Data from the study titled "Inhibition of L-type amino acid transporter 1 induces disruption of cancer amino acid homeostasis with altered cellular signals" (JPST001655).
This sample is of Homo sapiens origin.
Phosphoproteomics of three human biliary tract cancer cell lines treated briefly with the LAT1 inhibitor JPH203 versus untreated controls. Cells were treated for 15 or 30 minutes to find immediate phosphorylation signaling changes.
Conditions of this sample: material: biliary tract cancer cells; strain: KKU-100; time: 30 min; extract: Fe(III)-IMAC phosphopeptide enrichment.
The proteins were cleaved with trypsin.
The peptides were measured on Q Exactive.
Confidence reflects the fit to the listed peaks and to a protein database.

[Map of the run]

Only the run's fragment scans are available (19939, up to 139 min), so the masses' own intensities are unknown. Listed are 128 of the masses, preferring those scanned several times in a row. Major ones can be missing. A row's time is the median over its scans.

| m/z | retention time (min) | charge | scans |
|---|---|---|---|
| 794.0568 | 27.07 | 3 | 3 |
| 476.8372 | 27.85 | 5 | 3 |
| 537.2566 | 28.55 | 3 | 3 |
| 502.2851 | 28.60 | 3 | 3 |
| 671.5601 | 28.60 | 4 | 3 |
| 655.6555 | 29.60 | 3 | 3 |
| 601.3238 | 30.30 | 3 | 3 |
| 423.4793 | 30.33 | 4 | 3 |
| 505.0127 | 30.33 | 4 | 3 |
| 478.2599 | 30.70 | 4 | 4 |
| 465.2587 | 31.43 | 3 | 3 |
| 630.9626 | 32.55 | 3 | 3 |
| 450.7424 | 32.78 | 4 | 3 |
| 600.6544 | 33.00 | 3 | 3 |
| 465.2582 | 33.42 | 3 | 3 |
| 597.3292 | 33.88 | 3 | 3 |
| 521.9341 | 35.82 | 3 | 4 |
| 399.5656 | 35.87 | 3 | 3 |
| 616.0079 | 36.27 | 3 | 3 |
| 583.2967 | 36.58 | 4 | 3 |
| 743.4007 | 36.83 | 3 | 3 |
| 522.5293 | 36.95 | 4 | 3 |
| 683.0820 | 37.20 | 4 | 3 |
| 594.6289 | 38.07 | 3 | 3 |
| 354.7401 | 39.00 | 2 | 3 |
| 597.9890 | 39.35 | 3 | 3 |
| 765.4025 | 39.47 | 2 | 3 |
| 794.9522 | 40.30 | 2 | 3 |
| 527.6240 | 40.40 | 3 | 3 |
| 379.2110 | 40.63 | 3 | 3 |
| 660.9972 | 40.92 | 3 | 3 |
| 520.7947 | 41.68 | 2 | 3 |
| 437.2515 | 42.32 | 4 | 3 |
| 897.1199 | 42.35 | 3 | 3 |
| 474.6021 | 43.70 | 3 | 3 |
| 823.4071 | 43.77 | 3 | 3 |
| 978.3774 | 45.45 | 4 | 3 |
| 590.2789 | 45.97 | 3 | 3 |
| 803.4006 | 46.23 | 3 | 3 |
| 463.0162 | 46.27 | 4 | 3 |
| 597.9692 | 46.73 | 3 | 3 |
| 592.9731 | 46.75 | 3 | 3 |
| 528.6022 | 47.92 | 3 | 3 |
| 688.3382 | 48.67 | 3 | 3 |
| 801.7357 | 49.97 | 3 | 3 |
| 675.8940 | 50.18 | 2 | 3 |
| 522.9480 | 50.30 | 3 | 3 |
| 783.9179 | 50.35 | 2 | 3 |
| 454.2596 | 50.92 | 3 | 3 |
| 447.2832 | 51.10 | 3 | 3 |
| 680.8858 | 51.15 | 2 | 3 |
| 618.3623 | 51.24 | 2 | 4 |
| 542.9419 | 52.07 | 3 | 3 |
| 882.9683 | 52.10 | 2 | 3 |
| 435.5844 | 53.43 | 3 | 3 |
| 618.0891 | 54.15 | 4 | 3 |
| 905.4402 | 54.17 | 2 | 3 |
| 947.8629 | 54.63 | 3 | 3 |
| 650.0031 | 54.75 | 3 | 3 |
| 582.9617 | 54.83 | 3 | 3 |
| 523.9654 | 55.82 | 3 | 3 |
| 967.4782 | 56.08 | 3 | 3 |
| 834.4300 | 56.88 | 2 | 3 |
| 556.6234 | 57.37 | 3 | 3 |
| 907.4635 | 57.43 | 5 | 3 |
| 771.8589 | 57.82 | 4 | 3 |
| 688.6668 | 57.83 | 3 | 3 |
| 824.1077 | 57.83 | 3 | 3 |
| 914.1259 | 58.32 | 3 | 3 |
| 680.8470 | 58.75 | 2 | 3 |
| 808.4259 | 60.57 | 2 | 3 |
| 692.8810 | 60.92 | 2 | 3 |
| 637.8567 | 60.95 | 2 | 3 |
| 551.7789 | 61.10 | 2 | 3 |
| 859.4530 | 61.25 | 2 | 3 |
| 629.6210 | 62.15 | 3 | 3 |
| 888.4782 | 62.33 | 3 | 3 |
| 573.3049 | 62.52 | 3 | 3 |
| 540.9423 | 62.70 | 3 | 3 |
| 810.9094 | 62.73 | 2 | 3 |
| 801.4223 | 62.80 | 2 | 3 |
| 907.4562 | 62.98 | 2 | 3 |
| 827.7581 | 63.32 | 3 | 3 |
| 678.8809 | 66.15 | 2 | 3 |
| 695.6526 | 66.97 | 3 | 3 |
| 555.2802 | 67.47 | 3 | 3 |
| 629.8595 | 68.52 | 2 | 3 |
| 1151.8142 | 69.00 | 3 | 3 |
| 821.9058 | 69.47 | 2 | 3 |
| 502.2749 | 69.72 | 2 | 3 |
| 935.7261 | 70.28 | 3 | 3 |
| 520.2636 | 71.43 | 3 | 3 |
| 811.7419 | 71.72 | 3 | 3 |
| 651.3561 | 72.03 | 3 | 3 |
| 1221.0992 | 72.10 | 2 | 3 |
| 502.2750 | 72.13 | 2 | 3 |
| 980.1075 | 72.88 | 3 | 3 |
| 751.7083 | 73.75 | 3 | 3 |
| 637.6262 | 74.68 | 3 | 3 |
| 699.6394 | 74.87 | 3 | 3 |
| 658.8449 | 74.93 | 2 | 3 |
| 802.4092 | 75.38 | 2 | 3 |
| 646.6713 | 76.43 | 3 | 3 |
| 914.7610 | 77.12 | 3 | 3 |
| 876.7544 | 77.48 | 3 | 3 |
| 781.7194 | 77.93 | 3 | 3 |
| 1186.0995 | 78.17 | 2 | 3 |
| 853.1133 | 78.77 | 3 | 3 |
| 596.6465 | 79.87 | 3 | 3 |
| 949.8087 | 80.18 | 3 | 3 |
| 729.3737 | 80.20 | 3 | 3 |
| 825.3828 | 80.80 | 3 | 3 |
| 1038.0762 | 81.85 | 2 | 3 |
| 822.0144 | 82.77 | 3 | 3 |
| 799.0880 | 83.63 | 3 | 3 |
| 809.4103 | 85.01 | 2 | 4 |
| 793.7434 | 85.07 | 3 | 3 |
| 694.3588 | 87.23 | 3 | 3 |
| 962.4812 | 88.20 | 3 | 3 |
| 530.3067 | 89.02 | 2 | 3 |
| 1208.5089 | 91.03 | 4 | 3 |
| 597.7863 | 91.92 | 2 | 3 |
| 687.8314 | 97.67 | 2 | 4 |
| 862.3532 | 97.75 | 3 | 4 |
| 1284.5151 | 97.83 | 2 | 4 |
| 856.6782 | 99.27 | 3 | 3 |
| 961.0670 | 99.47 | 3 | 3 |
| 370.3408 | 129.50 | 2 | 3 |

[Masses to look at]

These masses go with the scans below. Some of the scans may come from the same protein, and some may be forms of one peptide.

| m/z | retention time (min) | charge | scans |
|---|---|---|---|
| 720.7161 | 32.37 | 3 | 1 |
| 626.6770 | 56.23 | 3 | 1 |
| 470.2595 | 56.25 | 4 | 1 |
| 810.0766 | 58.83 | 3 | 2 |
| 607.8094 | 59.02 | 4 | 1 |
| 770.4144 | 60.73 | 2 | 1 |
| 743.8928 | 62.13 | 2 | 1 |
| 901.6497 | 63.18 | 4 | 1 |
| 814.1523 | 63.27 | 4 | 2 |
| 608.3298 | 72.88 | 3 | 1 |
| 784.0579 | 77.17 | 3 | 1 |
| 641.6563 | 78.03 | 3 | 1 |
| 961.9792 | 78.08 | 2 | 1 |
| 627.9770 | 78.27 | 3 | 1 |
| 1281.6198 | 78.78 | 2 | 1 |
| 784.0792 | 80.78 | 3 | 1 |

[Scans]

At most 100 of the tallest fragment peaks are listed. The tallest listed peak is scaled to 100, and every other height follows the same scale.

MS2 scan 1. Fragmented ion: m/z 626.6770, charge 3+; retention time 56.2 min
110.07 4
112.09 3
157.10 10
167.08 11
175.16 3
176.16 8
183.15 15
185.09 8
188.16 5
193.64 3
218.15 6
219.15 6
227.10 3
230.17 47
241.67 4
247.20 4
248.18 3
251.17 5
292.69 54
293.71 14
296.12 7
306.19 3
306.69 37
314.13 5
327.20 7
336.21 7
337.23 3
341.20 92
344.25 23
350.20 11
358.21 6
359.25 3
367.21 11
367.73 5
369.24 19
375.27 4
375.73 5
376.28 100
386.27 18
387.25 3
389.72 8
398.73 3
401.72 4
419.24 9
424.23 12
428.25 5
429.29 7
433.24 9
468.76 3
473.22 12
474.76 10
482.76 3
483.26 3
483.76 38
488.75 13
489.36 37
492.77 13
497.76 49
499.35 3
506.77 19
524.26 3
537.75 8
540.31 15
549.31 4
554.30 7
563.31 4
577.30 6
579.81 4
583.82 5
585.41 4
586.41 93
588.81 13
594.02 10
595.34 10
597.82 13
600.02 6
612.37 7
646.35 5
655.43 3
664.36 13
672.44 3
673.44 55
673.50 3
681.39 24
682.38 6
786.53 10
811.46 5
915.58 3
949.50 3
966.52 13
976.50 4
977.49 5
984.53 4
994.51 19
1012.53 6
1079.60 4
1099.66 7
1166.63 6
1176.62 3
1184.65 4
Top candidate: (tmt)-RPES(ph)PSEISPIK(tmt), probability 0.98
Peak identities: 376.28: y1, 489.36: y2, 586.41: y3, 293.71: y3 2+, 673.44: y4, 337.23: y4 2+, 786.53: y5, 1099.66: y8, 386.27: b1, 193.64: b1 2+, 612.37: b3, 306.69: b3 2+, 359.25: y1-NH3, 655.43: y4-H2O, 595.34: b3-NH3, 681.39: b4-H3PO4, 341.20: b4-H3PO4 2+, 389.72: b5-H3PO4 2+, 433.24: b6-H3PO4 2+, 473.22: b6-H2O 2+, 994.51: b7-H3PO4, 497.76: b7-H3PO4 2+, 537.75: b7-H2O 2+, 554.30: b8-H3PO4 2+, 597.82: b9-H3PO4 2+, 646.35: b10-H3PO4 2+, 594.02: p-H3PO4 3+, 157.10: internal PS-CO, 167.08: internal PS-H2O, 185.09: internal PS, 227.10: internal PE, 296.12: internal PSE-H2O, 314.13: internal PSE, 112.09: imm. R-NH3, 230.17: tag ion

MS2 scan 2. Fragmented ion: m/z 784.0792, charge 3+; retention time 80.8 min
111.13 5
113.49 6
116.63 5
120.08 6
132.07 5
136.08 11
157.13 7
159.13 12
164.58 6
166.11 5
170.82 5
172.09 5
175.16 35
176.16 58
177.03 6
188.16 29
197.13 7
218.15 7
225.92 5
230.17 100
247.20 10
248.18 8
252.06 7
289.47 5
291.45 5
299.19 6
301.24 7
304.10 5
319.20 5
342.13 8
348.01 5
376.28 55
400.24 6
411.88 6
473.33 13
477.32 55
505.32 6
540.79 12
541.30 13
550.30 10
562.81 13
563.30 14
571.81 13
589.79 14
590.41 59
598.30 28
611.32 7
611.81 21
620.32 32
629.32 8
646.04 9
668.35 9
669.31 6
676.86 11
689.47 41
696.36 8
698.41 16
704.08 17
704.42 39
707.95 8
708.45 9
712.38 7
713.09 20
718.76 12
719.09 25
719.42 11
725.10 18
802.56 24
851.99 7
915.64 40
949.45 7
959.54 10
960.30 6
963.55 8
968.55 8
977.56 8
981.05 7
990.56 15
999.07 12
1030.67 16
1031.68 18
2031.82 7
Top candidate: (tmt)-S(ph)TS(ph)RDRLDDIIVLTK(tmt), probability 0.75 or (tmt)-ST(ph)S(ph)RDRLDDIIVLTK(tmt), probability 0.15 or (tmt)-S(ph)T(ph)SRDRLDDIIVLTK(tmt), probability 0.10
Peak identities under the best match: 376.28: y1, 477.32: y2, 590.41: y3, 689.47: y4, 802.56: y5, 915.64: y6, 1030.67: y7, 707.95: y10 2+, 400.24: b2-H3PO4, 669.31: b9-H3PO4 2+, 230.17: tag ion, 708.45: y10 2+ iso1, 1031.68: y7 iso1

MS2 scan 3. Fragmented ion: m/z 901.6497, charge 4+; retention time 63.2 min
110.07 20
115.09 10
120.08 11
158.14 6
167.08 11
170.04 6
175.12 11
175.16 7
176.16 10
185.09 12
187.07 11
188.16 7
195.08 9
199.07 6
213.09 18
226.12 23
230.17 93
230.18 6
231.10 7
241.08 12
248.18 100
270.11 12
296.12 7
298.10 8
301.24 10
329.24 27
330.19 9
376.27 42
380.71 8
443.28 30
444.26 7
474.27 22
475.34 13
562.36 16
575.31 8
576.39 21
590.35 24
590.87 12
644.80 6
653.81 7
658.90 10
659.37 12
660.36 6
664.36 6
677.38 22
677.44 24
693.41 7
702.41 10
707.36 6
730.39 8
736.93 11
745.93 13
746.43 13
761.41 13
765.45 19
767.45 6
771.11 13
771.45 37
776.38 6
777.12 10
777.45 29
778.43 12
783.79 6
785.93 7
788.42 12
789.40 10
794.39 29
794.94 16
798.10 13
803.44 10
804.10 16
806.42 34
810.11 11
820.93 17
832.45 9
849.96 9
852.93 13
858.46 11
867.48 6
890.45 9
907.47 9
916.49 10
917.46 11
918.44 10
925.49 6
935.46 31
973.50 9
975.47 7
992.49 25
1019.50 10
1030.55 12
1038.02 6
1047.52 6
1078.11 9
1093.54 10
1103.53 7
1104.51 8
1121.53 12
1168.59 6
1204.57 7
Top candidate: (tmt)-VNFSEEGETEEDDQDS(ph)S(ph)HSSVTTVK(tmt)AR isolated at M+2, probability 0.15 or (tmt)-VNFSEEGETEEDDQDSSHS(ph)S(ph)VTTVK(tmt)AR isolated at M+2, probability 0.10 or (tmt)-VNFSEEGETEEDDQDS(ph)SHS(ph)SVTTVK(tmt)AR isolated at M+2, probability 0.10 or (tmt)-VNFSEEGETEEDDQDSS(ph)HS(ph)SVTTVK(tmt)AR isolated at M+2, probability 0.10
Peak identities under the best match: 175.12: y1, 329.24: b1, 443.28: b2, 590.35: b3, 677.38: b4, 806.42: b5, 935.46: b6, 992.49: b7, 1121.53: b8, 659.37: b4-H2O, 660.36: b4-NH3, 788.42: b5-H2O, 789.40: b5-NH3, 917.46: b6-H2O, 918.44: b6-NH3, 975.47: b7-NH3, 1104.51: b8-NH3, 1204.57: b9-H2O, 301.24: a1, 562.36: a3, 778.43: a5, 907.47: a6, 1093.54: a8, 110.07: imm. H, 120.08: imm. F, 230.17: tag ion

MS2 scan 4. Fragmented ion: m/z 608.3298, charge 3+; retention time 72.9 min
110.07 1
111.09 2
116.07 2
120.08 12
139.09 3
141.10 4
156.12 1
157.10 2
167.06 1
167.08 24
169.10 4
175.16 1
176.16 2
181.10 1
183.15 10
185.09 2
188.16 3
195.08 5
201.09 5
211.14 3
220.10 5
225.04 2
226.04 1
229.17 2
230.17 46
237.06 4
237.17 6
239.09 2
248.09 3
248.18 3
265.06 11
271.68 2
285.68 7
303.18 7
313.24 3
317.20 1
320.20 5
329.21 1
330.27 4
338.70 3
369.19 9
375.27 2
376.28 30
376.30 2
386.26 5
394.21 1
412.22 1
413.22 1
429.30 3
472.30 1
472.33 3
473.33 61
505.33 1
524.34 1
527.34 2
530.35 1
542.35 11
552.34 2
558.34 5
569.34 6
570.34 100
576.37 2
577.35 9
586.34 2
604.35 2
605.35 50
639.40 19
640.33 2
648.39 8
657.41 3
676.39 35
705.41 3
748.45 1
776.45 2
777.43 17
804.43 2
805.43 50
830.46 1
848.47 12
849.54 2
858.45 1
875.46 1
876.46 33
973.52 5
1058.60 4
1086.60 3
Top candidate: (tmt)-LEVVTMPSPS(ph)PK(tmt), probability 0.30
Peak identities: 376.28: y1, 473.33: y2, 237.17: y2 2+, 640.33: y3, 369.19: y4 2+, 472.30: b2, 1086.60: b8, 542.35: y3-H3PO4, 271.68: y3-H3PO4 2+, 639.40: y4-H3PO4, 320.20: y4-H3PO4 2+, 1058.60: a8, 230.17: tag ion

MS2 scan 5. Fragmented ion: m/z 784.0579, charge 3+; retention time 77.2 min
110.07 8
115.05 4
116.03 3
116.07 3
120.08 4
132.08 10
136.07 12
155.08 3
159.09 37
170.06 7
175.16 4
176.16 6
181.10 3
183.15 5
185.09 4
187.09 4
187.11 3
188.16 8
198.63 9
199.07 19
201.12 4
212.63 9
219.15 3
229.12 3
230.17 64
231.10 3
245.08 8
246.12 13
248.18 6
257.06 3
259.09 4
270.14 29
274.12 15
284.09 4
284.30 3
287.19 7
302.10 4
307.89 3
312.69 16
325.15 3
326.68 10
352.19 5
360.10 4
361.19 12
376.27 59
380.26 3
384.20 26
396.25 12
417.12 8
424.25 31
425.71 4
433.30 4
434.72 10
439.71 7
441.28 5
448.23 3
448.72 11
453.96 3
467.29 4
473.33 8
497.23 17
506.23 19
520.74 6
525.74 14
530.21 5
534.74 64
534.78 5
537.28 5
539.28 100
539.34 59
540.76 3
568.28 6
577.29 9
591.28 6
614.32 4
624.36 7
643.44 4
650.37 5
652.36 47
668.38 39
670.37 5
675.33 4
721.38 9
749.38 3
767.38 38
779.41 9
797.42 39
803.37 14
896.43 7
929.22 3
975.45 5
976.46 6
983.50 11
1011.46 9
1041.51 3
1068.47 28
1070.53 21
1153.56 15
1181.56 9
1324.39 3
Top candidate: (tmt)-GHDLN(deam)EDGLVSWEEYK(tmt), probability 0.99
Peak identities: 376.27: y1, 539.34: y2, 668.38: y3, 797.42: y4, 983.50: y5, 1070.53: y6, 287.19: b1, 424.25: b2, 212.63: b2 2+, 539.28: b3, 270.14: b3 2+, 652.36: b4, 326.68: b4 2+, 767.38: b5, 384.20: b5 2+, 896.43: b6, 448.72: b6 2+, 1011.46: b7, 506.23: b7 2+, 1068.47: b8, 534.74: b8 2+, 1181.56: b9, 591.28: b9 2+, 650.37: y3-H2O, 779.41: y4-H2O, 749.38: b5-H2O, 439.71: b6-H2O 2+, 497.23: b7-H2O 2+, 525.74: b8-H2O 2+, 675.33: b11-H2O 2+, 396.25: a2, 624.36: a4, 1153.56: a9, 187.11: internal VS, 201.12: internal DL-CO, 229.12: internal DL, 231.10: internal EE-CO, 245.08: internal N(deam)E, 246.12: internal SW-CO, 259.09: internal EE, 274.12: internal SW, 284.09: internal EDG-H2O, 302.10: internal EDG, 360.10: internal N(deam)ED, 417.12: internal N(deam)EDG, 110.07: imm. H, 136.07: imm. Y, 159.09: imm. W, 230.17: tag ion

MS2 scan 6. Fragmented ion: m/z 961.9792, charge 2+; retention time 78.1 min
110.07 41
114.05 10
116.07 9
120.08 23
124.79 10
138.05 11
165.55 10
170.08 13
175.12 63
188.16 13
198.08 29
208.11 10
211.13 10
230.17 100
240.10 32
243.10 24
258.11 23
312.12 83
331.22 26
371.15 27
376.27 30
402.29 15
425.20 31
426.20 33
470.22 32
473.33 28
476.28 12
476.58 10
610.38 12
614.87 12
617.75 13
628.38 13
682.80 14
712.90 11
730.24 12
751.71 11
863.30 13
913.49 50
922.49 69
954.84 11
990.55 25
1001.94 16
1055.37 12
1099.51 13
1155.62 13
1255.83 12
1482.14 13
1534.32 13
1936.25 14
Top candidate: (ac)-AEQVALS(ph)RTQVC(cam)GILR, probability 0.45 or (ac)-AEQVALSRT(ph)QVC(cam)GILR, probability 0.40
Peak identities under the best match: 175.12: y1, 114.05: b1, 243.10: b2, 371.15: b3, 470.22: b4

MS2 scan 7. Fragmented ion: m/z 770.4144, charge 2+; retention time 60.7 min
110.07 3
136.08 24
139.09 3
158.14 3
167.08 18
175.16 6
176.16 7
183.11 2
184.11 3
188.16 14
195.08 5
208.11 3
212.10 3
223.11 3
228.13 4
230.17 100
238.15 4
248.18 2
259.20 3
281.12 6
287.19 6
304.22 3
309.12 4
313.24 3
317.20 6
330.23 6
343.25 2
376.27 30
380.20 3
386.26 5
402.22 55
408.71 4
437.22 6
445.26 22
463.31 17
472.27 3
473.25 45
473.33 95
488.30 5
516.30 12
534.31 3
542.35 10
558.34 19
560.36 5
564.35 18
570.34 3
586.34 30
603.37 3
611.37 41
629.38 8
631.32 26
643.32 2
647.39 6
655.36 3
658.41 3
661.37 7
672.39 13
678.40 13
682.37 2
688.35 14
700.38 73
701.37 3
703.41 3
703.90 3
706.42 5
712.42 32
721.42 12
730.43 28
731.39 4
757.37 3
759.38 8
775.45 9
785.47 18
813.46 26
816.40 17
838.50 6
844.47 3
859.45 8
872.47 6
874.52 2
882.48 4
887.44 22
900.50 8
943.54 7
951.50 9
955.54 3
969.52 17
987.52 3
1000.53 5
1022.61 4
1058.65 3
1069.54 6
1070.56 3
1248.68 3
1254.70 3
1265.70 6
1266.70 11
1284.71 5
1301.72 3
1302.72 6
Top candidate: (tmt)-GDALNLSS(ph)PK(tmt), probability 0.80 or (tmt)-GDALNLS(ph)SPK(tmt), probability 0.15
Peak identities under the best match: 376.27: y1, 473.33: y2, 287.19: b1, 402.22: b2, 473.25: b3, 586.34: b4, 700.38: b5, 813.46: b6, 900.50: b7, 542.35: y3-H3PO4, 629.38: y4-H3PO4, 682.37: b5-H2O, 882.48: b7-H2O, 969.52: b8-H3PO4, 259.20: a1, 445.26: a3, 558.34: a4, 672.39: a5, 785.47: a6, 721.42: p-H3PO4 2+, 230.17: tag ion

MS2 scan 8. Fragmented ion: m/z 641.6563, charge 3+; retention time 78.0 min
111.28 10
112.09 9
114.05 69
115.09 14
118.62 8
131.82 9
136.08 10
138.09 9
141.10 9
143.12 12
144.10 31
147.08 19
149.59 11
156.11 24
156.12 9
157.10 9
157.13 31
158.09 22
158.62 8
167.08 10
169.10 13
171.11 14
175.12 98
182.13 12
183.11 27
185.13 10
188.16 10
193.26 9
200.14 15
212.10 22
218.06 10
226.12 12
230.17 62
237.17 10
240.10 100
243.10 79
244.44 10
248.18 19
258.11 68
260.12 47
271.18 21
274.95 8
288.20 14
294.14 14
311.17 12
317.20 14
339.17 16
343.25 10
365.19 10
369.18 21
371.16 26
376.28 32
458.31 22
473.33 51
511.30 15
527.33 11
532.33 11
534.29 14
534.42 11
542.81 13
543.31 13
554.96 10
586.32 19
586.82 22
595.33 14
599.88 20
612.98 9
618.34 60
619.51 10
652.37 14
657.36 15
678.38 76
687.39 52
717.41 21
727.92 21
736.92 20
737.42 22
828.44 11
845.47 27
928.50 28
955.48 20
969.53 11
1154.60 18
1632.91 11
Top candidate: (ac)-AEQVALSRT(ph)QVC(cam)GILR, probability 0.95 or (ac)-AEQVALS(ph)RTQVC(cam)GILR, probability 0.05
Peak identities under the best match: 175.12: y1, 288.20: y2, 458.31: y4, 618.34: y5, 717.41: y6, 845.47: y7, 114.05: b1, 243.10: b2, 371.16: b3, 158.09: y1-NH3, 271.18: y2-NH3, 828.44: y7-NH3, 928.50: y8-H3PO4, 542.81: y9-H3PO4 2+, 586.32: y10-H3PO4 2+, 678.38: y12-H3PO4 2+, 727.92: y13-H3PO4 2+, 112.09: imm. R-NH3, 543.31: y9-H3PO4 2+ iso1, 586.82: y10-H3PO4 2+ iso1

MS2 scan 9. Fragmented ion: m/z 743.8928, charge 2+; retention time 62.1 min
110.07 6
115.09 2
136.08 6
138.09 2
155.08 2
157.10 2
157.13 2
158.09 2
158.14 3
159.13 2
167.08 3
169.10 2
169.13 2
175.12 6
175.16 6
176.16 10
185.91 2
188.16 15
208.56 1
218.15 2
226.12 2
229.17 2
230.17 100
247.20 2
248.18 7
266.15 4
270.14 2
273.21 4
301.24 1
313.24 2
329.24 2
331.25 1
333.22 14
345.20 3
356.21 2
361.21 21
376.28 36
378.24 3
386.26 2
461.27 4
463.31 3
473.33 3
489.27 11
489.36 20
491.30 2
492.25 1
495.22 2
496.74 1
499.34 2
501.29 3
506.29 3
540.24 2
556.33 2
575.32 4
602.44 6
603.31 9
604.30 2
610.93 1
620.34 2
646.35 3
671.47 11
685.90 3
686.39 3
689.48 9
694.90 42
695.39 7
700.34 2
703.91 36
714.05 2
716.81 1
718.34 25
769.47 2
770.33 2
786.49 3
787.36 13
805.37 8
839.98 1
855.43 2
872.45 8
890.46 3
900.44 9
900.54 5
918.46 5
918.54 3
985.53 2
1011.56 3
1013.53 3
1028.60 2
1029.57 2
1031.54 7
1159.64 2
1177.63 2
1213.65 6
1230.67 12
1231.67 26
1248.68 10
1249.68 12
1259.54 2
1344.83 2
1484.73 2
Top candidate: (tmt)-MQNDS(ph)ILK(tmt), probability 0.99
Peak identities: 376.28: y1, 489.36: y2, 602.44: y3, 361.21: b1, 489.27: b2, 603.31: b3, 718.34: b4, 671.47: y4-H3PO4, 786.49: y5-H3PO4, 900.54: y6-H3PO4, 1028.60: y7-H3PO4, 787.36: b5-H3PO4, 900.44: b6-H3PO4, 1013.53: b7-H3PO4, 333.22: a1, 461.27: a2, 575.32: a3, 694.90: p-H3PO4 2+, 230.17: tag ion

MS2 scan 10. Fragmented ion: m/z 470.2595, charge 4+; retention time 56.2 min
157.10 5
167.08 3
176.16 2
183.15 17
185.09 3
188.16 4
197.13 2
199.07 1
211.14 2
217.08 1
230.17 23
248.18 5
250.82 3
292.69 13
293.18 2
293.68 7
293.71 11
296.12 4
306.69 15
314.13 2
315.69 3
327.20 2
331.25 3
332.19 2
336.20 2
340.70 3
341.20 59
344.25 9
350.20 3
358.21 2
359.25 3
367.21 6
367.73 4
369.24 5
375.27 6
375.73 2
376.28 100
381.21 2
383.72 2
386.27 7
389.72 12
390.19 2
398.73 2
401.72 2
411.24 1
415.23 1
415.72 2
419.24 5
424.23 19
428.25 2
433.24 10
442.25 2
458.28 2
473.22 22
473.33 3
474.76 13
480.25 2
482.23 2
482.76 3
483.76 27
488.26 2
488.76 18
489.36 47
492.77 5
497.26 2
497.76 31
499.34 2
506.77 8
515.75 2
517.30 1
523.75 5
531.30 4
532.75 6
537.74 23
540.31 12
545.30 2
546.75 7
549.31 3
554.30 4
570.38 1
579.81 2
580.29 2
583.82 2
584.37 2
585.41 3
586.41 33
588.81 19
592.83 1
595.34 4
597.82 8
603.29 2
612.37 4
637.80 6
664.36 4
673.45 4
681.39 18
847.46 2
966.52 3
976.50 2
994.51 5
Same neutral mass as scan 1, in a different charge state and at about the same time. Shared peaks include that scan's b1, b3, b3 2+, y1, y2, y3, y3 2+ and y4.
Top candidate: (tmt)-RPES(ph)PSEISPIK(tmt), probability 0.99
Peak identities: 376.28: y1, 489.36: y2, 586.41: y3, 293.71: y3 2+, 673.45: y4, 386.27: b1, 612.37: b3, 306.69: b3 2+, 390.19: b4 2+, 482.23: b6 2+, 546.75: b7 2+, 603.29: b8 2+, 359.25: y1-NH3, 595.34: b3-NH3, 681.39: b4-H3PO4, 341.20: b4-H3PO4 2+, 389.72: b5-H3PO4 2+, 433.24: b6-H3PO4 2+, 473.22: b6-H2O 2+, 994.51: b7-H3PO4, 497.76: b7-H3PO4 2+, 537.74: b7-H2O 2+, 554.30: b8-H3PO4 2+, 597.82: b9-H3PO4 2+, 637.80: b9-H2O 2+, 584.37: a3, 157.10: internal PS-CO, 167.08: internal PS-H2O, 183.15: internal PI-CO, 185.09: internal PS, 199.07: internal SE-H2O, 211.14: internal PI, 217.08: internal SE, 296.12: internal PSE-H2O, 314.13: internal PSE, 230.17: tag ion

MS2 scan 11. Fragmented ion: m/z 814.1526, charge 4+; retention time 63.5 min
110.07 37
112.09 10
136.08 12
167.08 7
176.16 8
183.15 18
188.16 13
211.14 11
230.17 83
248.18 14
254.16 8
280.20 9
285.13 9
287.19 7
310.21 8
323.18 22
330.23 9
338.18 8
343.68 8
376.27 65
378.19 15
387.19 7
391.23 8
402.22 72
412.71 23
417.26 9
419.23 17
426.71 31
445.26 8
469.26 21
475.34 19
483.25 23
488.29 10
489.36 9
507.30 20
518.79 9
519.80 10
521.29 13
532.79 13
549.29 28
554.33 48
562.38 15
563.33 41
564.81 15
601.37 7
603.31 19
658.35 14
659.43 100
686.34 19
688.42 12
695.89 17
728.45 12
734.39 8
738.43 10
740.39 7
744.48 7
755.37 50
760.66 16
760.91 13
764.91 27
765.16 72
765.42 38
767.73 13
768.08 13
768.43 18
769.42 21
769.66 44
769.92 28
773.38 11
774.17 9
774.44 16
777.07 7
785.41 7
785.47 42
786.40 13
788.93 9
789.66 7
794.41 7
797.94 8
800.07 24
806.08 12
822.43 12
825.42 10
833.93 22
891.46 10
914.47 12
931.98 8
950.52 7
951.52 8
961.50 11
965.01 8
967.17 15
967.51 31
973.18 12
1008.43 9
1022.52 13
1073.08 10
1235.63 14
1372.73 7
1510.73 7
Top candidate: (tmt)-GDFHS(ph)PIVLGRPPNTEDRES(ph)PSVK(tmt) isolated at M+1, probability 0.99
Peak identities: 376.27: y1, 475.34: y2, 562.38: y3, 659.43: y4, 287.19: b1, 402.22: b2, 549.29: b3, 686.34: b4, 343.68: b4 2+, 728.45: y5-H3PO4, 507.30: y7-H3PO4 2+, 564.81: y8-H3PO4 2+, 785.41: y12-H3PO4 2+, 833.93: y13-H3PO4 2+, 755.37: b5-H3PO4, 378.19: b5-H3PO4 2+, 426.71: b6-H3PO4 2+, 483.25: b7-H3PO4 2+, 532.79: b8-H3PO4 2+, 695.89: b11-H3PO4 2+, 965.01: b16-H3PO4 2+, 1022.52: b17-H3PO4 2+, 521.29: a3, 658.35: a4, 310.21: internal PIV, 110.07: imm. H, 112.09: imm. R-NH3, 230.17: tag ion

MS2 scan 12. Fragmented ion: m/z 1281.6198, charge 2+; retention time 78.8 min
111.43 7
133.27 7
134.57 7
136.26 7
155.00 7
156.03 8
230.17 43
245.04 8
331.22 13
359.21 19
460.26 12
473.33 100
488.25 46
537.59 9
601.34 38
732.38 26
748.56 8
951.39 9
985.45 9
Top candidate: (tmt)-EELMSS(ph)DLEETAGSTSIPK(tmt), probability 0.25 or (tmt)-EELMS(ph)SDLEETAGSTSIPK(tmt), probability 0.25 or (tmt)-EELMSSDLEETAGS(ph)TSIPK(tmt), probability 0.10 or (tmt)-EELMSSDLEETAGSTS(ph)IPK(tmt), probability 0.10
Peak identities under the best match: 473.33: y2, 359.21: b1, 488.25: b2, 601.34: b3, 732.38: b4, 331.22: a1, 460.26: a2, 230.17: tag ion

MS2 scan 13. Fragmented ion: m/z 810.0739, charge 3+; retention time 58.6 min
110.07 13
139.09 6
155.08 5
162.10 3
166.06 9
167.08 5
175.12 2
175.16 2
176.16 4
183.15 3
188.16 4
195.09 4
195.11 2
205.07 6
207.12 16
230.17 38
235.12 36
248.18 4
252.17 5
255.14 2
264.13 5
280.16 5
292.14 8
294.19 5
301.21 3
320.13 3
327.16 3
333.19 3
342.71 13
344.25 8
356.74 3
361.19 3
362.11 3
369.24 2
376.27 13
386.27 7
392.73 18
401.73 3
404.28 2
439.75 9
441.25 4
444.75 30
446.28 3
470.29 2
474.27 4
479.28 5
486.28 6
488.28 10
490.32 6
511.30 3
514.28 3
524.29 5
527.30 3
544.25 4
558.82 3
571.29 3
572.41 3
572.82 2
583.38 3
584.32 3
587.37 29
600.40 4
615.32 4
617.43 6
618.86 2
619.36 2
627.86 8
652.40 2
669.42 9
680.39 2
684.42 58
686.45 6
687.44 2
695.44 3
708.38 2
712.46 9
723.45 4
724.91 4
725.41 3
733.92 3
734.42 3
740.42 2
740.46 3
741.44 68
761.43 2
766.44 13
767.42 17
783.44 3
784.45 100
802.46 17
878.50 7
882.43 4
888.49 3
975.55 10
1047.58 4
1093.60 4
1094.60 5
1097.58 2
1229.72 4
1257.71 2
Top candidate: (tmt)-RTLS(ph)DPPS(ph)PLPHGPPNK(tmt), probability 0.90
Peak identities: 376.27: y1, 490.32: y2, 587.37: y3, 294.19: y3 2+, 684.42: y4, 342.71: y4 2+, 741.44: y5, 878.50: y6, 439.75: y6 2+, 975.55: y7, 488.28: y7 2+, 386.27: b1, 600.40: b3, 882.43: b5, 627.86: y10-H3PO4 2+, 724.91: y12-H3PO4 2+, 470.29: b2-NH3, 583.38: b3-NH3, 669.42: b4-H3PO4, 784.45: b5-H3PO4, 392.73: b5-H3PO4 2+, 441.25: b6-H3PO4 2+, 572.41: a3, 155.08: internal GP, 195.09: internal HG, 195.11: internal PP, 207.12: internal PH-CO, 235.12: internal PH, 292.14: internal PHG, 362.11: internal PPS(ph), 110.07: imm. H, 230.17: tag ion

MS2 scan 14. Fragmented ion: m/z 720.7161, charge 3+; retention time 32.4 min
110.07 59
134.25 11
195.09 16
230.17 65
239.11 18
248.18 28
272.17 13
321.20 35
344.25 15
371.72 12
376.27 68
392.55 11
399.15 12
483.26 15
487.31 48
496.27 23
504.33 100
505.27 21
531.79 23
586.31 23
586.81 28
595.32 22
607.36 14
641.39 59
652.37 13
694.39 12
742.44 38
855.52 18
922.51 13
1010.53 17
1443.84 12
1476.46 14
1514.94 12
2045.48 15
Top candidate: no reliable match

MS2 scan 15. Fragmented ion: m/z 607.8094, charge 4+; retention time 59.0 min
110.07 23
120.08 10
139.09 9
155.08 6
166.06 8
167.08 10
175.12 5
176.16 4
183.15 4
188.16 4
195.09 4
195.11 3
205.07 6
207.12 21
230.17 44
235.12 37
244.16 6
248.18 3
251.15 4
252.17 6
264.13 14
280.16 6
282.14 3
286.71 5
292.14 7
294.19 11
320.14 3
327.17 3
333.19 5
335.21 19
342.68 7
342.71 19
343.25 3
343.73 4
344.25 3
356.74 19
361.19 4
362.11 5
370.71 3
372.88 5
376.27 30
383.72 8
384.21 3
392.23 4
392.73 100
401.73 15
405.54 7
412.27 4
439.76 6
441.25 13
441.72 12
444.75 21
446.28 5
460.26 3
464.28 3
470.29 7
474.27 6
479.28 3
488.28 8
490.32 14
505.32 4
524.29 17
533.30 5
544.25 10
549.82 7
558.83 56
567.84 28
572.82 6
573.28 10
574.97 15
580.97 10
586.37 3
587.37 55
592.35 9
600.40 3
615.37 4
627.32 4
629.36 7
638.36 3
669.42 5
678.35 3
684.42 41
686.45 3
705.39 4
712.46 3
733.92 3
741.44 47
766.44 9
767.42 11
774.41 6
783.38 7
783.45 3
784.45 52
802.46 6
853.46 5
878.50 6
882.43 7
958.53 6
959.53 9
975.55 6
The same neutral mass as scan 13, at another charge and at about the same time. The peaks in common include that scan's y3 2+, y4, y4 2+, y5, y6, y6 2+, y7 and y7 2+.
Top candidate: (tmt)-RTLS(ph)DPPS(ph)PLPHGPPNK(tmt), probability 0.99
Peak identities: 376.27: y1, 490.32: y2, 587.37: y3, 294.19: y3 2+, 684.42: y4, 342.71: y4 2+, 741.44: y5, 878.50: y6, 439.76: y6 2+, 975.55: y7, 488.28: y7 2+, 244.16: b2 2+, 600.40: b3, 882.43: b5, 441.72: b5 2+, 958.53: y7-NH3, 470.29: b2-NH3, 669.42: b4-H3PO4, 335.21: b4-H3PO4 2+, 784.45: b5-H3PO4, 392.73: b5-H3PO4 2+, 441.25: b6-H3PO4 2+, 573.28: b8-H3PO4 2+, 678.35: b10-H3PO4 2+, 155.08: internal GP, 195.09: internal HG, 195.11: internal PP, 207.12: internal PH-CO, 235.12: internal PH, 292.14: internal PHG, 362.11: internal PPS(ph), 110.07: imm. H, 230.17: tag ion

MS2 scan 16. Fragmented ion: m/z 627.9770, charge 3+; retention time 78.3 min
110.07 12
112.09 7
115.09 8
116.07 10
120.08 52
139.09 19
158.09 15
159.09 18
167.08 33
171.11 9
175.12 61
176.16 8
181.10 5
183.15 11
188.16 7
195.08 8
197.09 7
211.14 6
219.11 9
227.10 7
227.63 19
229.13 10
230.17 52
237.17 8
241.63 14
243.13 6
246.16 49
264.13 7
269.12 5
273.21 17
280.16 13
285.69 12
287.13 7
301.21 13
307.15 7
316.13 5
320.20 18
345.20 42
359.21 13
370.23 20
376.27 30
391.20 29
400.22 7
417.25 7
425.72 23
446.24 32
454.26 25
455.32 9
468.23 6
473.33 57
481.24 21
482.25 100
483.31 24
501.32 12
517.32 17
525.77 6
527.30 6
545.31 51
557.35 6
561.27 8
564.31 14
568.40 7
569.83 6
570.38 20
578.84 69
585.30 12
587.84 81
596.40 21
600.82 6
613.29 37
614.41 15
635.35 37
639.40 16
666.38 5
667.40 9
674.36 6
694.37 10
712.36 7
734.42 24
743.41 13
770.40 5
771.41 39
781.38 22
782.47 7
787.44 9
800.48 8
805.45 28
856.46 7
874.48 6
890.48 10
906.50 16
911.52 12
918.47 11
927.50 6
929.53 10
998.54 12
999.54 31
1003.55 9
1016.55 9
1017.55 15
Top candidate: (tmt)-DHMVS(ph)PTAVAFLER, probability 0.99
Peak identities: 175.12: y1, 417.25: y3, 564.31: y4, 635.35: y5, 734.42: y6, 805.45: y7, 906.50: y8, 1003.55: y9, 345.20: b1, 482.25: b2, 241.63: b2 2+, 613.29: b3, 307.15: b3 2+, 712.36: b4, 158.09: y1-NH3, 287.13: y2-NH3, 400.22: y3-NH3, 787.44: y7-H2O, 781.38: b5-H3PO4, 391.20: b5-H3PO4 2+, 525.77: b8-H3PO4 2+, 454.26: a2, 585.30: a3, 110.07: imm. H, 112.09: imm. R-NH3, 120.08: imm. F, 230.17: tag ion

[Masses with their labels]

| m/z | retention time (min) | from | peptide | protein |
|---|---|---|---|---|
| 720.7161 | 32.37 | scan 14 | unknown | - |
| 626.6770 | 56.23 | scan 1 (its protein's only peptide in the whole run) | (tmt)-RPES(ph)PSEISPIK(tmt) | WAPL (rests on one peptide) |
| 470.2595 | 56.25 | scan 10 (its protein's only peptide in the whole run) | (tmt)-RPES(ph)PSEISPIK(tmt) | WAPL (rests on one peptide) |
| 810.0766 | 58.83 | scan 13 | (tmt)-RTLS(ph)DPPS(ph)PLPHGPPNK(tmt) | ASAP1 |
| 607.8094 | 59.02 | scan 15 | (tmt)-RTLS(ph)DPPS(ph)PLPHGPPNK(tmt) | ASAP1 |
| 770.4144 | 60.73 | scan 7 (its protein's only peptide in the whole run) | (tmt)-GDALNLSS(ph)PK(tmt) (site uncertain) | ZSCAN5A (or a close relative) (rests on one peptide) |
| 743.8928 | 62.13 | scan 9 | (tmt)-MQNDS(ph)ILK(tmt) | TOR1AIP1 |
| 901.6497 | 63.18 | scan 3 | (tmt)-VNFSEEGETEEDDQDS(ph)S(ph)HSSVTTVK(tmt)AR isolated at M+2 (only a guess) | TOR1AIP1, if the peptide is right |
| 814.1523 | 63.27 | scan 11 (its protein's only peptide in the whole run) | (tmt)-GDFHS(ph)PIVLGRPPNTEDRES(ph)PSVK(tmt) isolated at M+1 | MEF2A (rests on one peptide) |
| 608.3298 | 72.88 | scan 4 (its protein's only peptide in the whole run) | (tmt)-LEVVTMPSPS(ph)PK(tmt) (only a guess) | MTFMT, if the peptide is right (rests on one peptide) |
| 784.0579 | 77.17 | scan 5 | (tmt)-GHDLN(deam)EDGLVSWEEYK(tmt) | CALU |
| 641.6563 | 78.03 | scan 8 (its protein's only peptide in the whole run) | (ac)-AEQVALSRT(ph)QVC(cam)GILR (site uncertain) | G6PD (rests on one peptide) |
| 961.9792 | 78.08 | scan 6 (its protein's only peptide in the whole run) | (ac)-AEQVALS(ph)RTQVC(cam)GILR (site uncertain) | G6PD (rests on one peptide) |
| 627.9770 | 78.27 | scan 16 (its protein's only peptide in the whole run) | (tmt)-DHMVS(ph)PTAVAFLER | STX10 (rests on one peptide) |
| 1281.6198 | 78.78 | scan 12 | (tmt)-EELMSS(ph)DLEETAGSTSIPK(tmt) (only a guess) | NOP56, if the peptide is right |
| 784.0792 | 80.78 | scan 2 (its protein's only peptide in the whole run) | (tmt)-S(ph)TS(ph)RDRLDDIIVLTK(tmt) (site uncertain) | LYSMD3 (rests on one peptide) |